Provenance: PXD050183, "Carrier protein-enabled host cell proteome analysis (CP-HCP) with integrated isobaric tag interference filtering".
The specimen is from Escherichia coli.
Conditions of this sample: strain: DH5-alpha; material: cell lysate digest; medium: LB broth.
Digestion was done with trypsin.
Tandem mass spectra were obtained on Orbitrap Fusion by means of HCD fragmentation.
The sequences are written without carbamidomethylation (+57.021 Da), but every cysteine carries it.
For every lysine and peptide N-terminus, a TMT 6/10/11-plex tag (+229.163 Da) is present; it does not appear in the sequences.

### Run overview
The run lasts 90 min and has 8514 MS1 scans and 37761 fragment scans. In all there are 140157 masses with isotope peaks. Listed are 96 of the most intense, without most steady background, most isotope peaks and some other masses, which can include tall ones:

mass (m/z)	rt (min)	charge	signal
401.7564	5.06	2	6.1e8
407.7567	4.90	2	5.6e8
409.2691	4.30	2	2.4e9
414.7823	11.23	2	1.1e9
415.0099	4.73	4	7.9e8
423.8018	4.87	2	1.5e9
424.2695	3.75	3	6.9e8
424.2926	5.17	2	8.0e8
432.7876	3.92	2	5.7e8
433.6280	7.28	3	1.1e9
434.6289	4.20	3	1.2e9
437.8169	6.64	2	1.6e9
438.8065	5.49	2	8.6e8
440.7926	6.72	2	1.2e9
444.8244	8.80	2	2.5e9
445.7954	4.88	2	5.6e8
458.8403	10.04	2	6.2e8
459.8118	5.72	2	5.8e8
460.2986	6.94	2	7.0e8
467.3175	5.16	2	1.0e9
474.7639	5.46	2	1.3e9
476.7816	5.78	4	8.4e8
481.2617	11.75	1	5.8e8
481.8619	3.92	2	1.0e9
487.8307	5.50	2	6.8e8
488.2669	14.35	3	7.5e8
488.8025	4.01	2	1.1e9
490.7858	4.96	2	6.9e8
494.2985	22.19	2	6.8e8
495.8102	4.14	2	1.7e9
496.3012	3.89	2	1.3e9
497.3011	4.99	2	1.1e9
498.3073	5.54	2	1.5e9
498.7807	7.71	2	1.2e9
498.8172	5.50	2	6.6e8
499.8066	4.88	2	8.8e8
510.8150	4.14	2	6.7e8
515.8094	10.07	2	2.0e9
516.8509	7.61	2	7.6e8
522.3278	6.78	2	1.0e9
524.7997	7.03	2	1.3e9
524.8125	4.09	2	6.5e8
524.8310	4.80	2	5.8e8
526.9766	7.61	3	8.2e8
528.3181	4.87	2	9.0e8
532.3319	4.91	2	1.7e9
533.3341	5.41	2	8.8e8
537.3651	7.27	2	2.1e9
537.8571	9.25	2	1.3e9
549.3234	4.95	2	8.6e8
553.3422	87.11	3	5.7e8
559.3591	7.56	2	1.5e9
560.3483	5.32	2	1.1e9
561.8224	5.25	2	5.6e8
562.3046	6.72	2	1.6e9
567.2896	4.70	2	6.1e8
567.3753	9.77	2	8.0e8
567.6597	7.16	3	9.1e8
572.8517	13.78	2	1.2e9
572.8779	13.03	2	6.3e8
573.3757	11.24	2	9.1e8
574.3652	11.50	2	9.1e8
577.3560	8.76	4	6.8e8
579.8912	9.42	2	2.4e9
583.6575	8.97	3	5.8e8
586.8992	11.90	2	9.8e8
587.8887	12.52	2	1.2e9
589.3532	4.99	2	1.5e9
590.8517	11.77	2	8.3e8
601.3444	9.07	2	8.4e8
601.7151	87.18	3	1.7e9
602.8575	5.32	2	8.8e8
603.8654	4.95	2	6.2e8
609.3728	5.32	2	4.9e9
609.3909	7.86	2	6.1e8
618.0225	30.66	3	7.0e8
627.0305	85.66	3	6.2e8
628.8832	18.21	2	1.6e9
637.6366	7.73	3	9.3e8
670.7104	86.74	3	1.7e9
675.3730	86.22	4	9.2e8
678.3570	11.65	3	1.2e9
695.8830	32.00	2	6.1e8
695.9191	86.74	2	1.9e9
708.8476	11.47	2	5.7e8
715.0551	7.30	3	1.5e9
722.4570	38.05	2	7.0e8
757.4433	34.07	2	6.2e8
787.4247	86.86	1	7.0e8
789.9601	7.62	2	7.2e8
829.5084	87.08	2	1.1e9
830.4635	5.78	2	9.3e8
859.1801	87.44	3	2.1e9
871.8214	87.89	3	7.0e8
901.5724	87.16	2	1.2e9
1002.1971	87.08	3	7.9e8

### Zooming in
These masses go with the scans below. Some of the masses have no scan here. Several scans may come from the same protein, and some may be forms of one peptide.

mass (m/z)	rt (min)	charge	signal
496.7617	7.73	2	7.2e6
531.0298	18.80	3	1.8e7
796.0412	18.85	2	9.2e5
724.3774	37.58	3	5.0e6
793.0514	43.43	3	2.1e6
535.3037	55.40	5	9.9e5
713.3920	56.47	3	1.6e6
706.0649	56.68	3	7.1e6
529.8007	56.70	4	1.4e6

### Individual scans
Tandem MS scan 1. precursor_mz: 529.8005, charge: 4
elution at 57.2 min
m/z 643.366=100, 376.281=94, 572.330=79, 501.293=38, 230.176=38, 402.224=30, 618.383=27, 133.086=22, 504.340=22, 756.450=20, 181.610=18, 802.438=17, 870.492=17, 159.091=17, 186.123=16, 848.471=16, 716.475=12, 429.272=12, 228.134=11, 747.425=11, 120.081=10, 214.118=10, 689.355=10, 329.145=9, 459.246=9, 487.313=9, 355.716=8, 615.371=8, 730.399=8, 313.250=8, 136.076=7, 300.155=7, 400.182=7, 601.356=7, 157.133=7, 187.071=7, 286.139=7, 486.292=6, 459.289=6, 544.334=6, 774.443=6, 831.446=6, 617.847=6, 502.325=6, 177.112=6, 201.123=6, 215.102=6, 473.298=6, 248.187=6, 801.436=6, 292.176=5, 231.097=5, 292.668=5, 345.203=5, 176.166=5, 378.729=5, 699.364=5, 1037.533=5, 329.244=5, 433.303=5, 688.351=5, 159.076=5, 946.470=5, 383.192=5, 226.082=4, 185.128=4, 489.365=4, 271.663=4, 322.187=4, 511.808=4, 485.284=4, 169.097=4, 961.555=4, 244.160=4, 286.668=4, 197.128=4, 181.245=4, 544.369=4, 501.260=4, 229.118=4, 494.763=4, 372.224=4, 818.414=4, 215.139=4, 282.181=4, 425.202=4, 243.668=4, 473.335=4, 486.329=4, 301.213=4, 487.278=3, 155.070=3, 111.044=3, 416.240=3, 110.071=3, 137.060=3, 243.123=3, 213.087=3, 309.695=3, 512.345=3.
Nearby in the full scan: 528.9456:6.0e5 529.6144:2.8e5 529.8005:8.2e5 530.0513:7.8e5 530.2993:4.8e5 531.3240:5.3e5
Ions assigned:
y1 +K	376.28
y2 +Q	504.34
y3 +N	618.38
y3++	309.70
y4 +E	747.43
y5 +T	848.47
y6 +L	961.56
b2 +GD	402.22
b3 +V	501.29
b4 +A	572.33
b5 +A	643.37
b6 +L	756.45
b7 +N	870.49
y2-H2O	486.33
y2-NH3	487.31
y2-NH3++	244.16
y3-NH3	601.36
y4-NH3	730.40
y5-NH3	831.45
a3	473.30
a4	544.33
a5	615.37
int AL-CO	157.13
int DA-CO	159.08
int AL	185.13
int NV-CO	186.12
int DA	187.07
int LT-H2O	197.13
int TE-H2O	213.09
int NV	214.12
int DV	215.10
int LT	215.14
int LN	228.13
int TE	231.10
Likeliest peptide: GDVAALNVDALTENQK 99%

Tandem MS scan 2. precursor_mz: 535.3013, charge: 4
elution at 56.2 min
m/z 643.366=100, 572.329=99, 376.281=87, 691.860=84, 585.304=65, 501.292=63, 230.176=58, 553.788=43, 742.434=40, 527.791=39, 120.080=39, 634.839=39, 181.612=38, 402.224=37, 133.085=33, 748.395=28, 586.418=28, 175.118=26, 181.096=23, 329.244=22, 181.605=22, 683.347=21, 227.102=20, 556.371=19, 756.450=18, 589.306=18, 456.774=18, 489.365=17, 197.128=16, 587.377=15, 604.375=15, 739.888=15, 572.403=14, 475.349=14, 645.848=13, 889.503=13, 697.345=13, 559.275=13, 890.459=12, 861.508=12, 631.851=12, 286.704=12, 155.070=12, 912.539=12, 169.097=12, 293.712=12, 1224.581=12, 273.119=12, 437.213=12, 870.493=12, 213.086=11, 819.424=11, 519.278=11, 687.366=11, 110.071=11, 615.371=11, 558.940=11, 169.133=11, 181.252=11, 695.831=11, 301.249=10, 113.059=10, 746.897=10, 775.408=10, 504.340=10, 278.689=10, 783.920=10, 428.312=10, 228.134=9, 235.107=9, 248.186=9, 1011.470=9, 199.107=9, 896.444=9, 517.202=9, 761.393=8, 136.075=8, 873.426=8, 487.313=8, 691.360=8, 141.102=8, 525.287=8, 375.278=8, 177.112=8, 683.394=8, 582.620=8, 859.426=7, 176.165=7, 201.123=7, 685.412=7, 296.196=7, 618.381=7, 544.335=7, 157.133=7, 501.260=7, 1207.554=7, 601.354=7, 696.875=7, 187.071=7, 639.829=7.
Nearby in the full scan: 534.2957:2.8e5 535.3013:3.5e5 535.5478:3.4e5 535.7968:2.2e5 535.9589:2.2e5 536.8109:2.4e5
Compared with scan 1, the neutral mass is about 22.00 Da heavier. The peaks in common include scan 1's b3, b4, b5, b6, b7, y1, y2 and y3.
Ions assigned:
y1 +K	376.28
y2 +Q	504.34
y3 +N	618.38
y8++	585.30
y9++ +V	634.84
y10++ +N	691.86
y11++ +L	748.40
y12++ +A	783.92
y13++ +A	819.42
b2 +GD	402.22
b3 +V	501.29
b4 +A	572.33
b5 +A	643.37
b6 +L	756.45
b7 +N	870.49
y2-NH3	487.31
y3-NH3	601.35
y10-NH3++	683.35
y11-NH3++	739.89
y12-NH3++	775.41
a4	544.34
a5	615.37
Likeliest peptide: GDVAALNVDALTENQK plus a sodium ion in place of a proton (+21.982 Da), site not determined 90%

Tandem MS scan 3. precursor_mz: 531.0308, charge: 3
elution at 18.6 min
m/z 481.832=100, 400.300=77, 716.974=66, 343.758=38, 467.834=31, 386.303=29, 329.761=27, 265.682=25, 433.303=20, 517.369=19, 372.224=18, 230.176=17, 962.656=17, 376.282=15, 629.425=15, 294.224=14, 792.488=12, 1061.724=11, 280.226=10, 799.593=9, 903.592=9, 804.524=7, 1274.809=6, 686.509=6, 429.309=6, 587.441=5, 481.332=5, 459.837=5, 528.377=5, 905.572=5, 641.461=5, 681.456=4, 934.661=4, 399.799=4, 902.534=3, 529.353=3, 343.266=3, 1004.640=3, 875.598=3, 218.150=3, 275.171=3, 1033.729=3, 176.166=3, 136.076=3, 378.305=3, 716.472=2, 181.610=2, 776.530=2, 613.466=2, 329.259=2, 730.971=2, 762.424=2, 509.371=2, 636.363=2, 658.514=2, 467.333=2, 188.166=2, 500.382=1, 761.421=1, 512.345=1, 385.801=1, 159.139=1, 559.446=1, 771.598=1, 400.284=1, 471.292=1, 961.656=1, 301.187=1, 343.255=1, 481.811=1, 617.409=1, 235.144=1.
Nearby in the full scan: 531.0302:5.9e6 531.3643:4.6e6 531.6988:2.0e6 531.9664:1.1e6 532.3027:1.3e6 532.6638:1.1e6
Ions assigned:
y1 +K	376.28
y2 +G	433.30
y3++ +P	265.68
y4 +V	629.43
y5 +Y	792.49
y6 +I	905.57
y7 +V	1004.64
b1 +K	587.44
b1++	294.22
b2 +V	686.51
b2++	343.76
b3 +I	799.59
b3++	400.30
b4 +Y	962.66
b4++	481.83
b5 +V	1061.72
y3-H2O	512.35
a1	559.45
a2	658.51
a3	771.60
a4	934.66
a5	1033.73
immonium Y	136.08
Likeliest peptide: KVIYVPGK 99%

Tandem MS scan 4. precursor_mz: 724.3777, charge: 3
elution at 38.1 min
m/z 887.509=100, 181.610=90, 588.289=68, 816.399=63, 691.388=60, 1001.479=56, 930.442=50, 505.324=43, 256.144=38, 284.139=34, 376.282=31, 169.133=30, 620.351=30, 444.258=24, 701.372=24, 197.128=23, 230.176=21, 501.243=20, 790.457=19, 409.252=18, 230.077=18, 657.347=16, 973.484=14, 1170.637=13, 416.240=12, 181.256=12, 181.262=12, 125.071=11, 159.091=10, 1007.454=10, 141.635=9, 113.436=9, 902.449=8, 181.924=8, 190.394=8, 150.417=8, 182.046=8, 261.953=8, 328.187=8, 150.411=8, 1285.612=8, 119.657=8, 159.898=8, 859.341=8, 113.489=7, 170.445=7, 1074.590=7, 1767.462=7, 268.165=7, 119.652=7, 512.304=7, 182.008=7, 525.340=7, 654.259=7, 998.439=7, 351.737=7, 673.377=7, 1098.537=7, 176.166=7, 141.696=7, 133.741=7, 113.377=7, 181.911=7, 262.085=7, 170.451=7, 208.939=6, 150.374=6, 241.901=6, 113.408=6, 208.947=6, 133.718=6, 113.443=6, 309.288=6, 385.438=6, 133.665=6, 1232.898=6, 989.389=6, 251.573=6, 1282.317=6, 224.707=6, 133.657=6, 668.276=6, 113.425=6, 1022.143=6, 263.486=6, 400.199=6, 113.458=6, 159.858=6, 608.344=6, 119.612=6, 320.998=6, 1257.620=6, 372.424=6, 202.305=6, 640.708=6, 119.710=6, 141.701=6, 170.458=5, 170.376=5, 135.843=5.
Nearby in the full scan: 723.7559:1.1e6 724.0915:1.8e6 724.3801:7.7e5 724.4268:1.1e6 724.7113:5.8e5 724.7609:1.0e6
Ions assigned:
y1 +K	376.28
y2 +E	505.32
y3 +D	620.35
y4 +A	691.39
y5 +V	790.46
y6 +P	887.51
y6++	444.26
y8 +PW	1170.64
b2 +GE	416.24
b4 +GD	588.29
b5 +I	701.37
b6 +D	816.40
b7 +N	930.44
b8 +A	1001.48
b9 +P	1098.54
y4-H2O	673.38
a7	902.45
a8	973.48
int PV-CO	169.13
int PV	197.13
int DN	230.08
int PW-CO	256.14
int PW	284.14
immonium W	159.09
Likeliest peptide: GEGDIDNAPWPVADEK 99%

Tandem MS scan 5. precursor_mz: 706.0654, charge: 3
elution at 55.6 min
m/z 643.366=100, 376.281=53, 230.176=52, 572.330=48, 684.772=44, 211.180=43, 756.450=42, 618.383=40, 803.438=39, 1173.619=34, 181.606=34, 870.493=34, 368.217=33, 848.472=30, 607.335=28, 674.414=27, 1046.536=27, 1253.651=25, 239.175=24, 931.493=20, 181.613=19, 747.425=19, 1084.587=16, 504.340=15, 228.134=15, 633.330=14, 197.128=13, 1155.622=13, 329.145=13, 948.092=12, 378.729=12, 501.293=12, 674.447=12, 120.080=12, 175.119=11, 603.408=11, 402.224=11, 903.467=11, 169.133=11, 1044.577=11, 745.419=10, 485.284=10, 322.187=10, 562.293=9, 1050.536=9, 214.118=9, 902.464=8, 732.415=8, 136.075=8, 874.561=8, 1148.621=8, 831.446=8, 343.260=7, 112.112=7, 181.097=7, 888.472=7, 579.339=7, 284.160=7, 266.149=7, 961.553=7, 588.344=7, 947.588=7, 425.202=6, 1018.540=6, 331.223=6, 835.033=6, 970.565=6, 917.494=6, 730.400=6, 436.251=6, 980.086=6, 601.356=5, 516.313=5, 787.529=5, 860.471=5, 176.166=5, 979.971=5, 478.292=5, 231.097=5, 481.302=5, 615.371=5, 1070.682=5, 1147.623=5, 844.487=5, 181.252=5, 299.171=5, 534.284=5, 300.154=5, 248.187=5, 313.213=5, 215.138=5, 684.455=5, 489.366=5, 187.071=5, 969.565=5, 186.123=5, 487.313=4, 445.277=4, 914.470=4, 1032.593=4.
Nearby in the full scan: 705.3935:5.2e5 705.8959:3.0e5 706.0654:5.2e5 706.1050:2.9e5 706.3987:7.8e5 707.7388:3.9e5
The same neutral mass as scan 1, at another charge, but 2 min earlier. Shared peaks include scan 1's b6, b7, y1, y2, y3, y4, y5 and y6.
Ions assigned:
y1 +K	376.28
y2 +Q	504.34
y3 +N	618.38
y4 +E	747.43
y5 +T	848.47
y6 +L	961.55
y7 +A	1032.59
y8 +D	1147.62
b2 +GD	402.22
b3 +V	501.29
b4 +A	572.33
b5 +A	643.37
b6 +L	756.45
b7 +N	870.49
b8 +V	969.57
b9 +D	1084.59
b10 +A	1155.62
y2-NH3	487.31
y3-NH3	601.36
y4-NH3	730.40
y5-NH3	831.45
a5	615.37
int NVD	329.15
Likeliest peptide: GDVAALNVDALTENQK 99%

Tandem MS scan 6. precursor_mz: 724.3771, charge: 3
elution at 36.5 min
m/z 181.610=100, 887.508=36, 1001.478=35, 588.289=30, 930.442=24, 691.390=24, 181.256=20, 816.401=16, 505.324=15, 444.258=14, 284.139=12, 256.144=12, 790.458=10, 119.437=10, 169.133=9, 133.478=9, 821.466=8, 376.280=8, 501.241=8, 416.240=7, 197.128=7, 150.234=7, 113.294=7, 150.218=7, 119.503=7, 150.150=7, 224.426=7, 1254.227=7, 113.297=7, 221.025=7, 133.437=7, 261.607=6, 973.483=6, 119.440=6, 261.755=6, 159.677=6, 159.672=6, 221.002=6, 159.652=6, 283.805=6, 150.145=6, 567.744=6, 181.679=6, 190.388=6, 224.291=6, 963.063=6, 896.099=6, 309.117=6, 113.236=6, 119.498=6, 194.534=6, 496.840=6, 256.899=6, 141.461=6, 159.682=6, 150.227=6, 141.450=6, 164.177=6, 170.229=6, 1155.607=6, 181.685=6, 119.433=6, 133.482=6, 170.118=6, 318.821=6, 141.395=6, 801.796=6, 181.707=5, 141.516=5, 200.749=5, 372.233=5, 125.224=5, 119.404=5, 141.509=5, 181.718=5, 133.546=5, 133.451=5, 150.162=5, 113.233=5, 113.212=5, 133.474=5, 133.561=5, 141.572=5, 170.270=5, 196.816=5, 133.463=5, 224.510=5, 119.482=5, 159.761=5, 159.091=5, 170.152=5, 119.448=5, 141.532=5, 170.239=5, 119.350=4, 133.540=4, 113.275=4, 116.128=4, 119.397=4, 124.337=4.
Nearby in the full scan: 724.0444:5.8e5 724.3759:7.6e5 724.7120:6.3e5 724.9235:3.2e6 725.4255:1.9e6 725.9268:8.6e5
The same precursor as scan 4, but 2 min earlier. Shared peaks include that scan's b7, b8, y1, y2, y4, y5, y6 and y6++.
Ions assigned:
y1 +K	376.28
y2 +E	505.32
y4 +AD	691.39
y5 +V	790.46
y6 +P	887.51
y6++	444.26
b2 +GE	416.24
b4 +GD	588.29
b6 +ID	816.40
b7 +N	930.44
b8 +A	1001.48
a8	973.48
immonium W	159.09
Likeliest peptide: GEGDIDNAPWPVADEK 99%

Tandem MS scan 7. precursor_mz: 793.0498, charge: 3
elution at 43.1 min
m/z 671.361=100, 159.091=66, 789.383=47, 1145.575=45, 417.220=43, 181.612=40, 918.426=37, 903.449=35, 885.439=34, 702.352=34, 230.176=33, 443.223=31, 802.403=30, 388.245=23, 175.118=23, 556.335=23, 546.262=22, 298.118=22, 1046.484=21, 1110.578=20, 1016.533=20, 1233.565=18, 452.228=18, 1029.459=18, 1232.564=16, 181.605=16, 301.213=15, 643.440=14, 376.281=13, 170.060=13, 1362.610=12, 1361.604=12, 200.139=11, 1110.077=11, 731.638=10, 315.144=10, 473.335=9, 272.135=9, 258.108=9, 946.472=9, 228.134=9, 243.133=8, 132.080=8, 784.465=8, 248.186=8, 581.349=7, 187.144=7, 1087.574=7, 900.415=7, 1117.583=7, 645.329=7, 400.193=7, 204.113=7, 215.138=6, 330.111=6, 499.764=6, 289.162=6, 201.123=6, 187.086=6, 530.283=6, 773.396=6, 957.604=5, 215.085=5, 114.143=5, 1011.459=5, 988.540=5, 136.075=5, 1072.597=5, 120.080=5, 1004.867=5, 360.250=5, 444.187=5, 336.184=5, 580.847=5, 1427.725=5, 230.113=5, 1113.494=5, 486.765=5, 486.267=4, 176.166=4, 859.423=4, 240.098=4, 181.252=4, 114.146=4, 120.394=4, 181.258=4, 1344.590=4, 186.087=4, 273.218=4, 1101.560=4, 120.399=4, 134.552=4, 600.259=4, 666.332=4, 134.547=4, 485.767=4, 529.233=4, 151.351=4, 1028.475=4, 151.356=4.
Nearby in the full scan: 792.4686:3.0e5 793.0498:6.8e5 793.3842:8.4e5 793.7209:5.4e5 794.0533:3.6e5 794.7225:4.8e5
Ions assigned:
y1 +R	175.12
y2 +N	289.16
y4 +GA	417.22
y5 +E	546.26
y6 +V	645.33
y7 +G	702.35
y8 +S	789.38
y9 +E	918.43
y10 +Q	1046.48
y11 +W	1232.56
y12 +E	1361.60
b4	556.34
b5 +D	671.36
b6 +M	802.40
b7 +T	903.45
b8 +L	1016.53
b9 +E	1145.58
y2-NH3	272.14
y4-NH3	400.19
y5-NH3	529.23
y9-H2O	900.42
y10-H2O	1028.48
y10-NH3	1029.46
y12-NH3	1344.59
b7-H2O	885.44
int AN	186.09
int TL-CO	187.14
int TL	215.14
int QE-CO	230.11
int QE-H2O	240.10
int LE	243.13
int QE	258.11
int WQ	315.14
int EWQ	444.19
immonium W	159.09
y11 iso1	1233.57
y12 iso1	1362.61
Likeliest peptide: ASPADMTLEWQESGVEGANR 99%

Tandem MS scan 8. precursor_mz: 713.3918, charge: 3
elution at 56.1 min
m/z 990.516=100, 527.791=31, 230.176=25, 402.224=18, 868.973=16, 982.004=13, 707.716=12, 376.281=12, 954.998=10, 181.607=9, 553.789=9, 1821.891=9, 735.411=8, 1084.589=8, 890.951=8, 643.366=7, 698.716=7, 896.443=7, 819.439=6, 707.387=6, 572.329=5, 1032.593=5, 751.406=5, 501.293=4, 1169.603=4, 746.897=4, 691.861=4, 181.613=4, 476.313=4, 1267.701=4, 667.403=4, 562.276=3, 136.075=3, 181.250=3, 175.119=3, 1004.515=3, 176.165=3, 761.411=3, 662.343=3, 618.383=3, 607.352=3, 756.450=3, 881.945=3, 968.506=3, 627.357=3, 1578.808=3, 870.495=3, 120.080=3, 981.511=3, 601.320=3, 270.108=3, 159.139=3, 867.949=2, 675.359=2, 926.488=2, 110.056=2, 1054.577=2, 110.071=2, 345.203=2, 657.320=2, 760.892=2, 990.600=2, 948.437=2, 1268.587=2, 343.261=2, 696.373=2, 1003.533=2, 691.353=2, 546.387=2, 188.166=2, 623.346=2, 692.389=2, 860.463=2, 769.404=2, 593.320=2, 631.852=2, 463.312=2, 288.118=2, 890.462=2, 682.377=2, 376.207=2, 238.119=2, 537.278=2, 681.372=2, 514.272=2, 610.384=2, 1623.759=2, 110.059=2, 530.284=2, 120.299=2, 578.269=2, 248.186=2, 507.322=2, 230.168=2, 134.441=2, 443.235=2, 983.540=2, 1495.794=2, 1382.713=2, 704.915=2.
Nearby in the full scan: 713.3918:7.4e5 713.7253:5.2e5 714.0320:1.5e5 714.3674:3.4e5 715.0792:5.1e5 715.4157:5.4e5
The same neutral mass as scan 2, in a different charge state and at about the same time. A modification may sit on another residue here, which would move the fragments between the two sites. Recurring here: that scan's b4, b5, b6, b7, y1, y3, y10++ and y13++.
Ions assigned:
y1 +K	376.28
y3 +NQ	618.38
y4 +E[+21.9819]	769.40
y6 +LT	983.54
y7 +A	1054.58
y7++	527.79
y8 +D	1169.60
y10 +NV	1382.71
y10++	691.86
y11 +L	1495.79
y13++ +AA	819.44
y14++ +V	868.97
y15++ +D	926.49
b2 +GD	402.22
b3 +V	501.29
b4 +A	572.33
b5 +A	643.37
b6 +L	756.45
b7 +N	870.50
b9 +VD	1084.59
y4-H2O	751.41
y4-H2O++	376.21
y14-NH3++	860.46
precursor-H2O+++	707.39
precursor-NH3+++	707.72
Likeliest peptide: GDVAALNVDALTENQK with a sodium ion in place of a proton (+21.982 Da) (unlocalised) 90%

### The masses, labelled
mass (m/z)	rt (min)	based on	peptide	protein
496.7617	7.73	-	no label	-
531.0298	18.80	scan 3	KVIYVPGK	leuS
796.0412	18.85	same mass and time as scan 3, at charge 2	KVIYVPGK	leuS
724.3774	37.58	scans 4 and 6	GEGDIDNAPWPVADEK	leuS
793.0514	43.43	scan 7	ASPADMTLEWQESGVEGANR	leuS
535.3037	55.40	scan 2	GDVAALNVDALTENQK with a sodium ion in place of a proton (+21.982 Da); the site is not settled	leuS
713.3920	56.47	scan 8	GDVAALNVDALTENQK plus a sodium ion in place of a proton (+21.982 Da), site not determined	leuS
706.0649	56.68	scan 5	GDVAALNVDALTENQK	leuS
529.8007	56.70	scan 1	GDVAALNVDALTENQK	leuS

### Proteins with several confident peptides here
- Scans 1, 2, 3, 4, 5, 6, 7 and 8: 4 peptides of Leucine--tRNA ligase (leuS, P07813). These scans cover residues 649-668, 684-699, 778-793 and 846-853 of its 860 residues.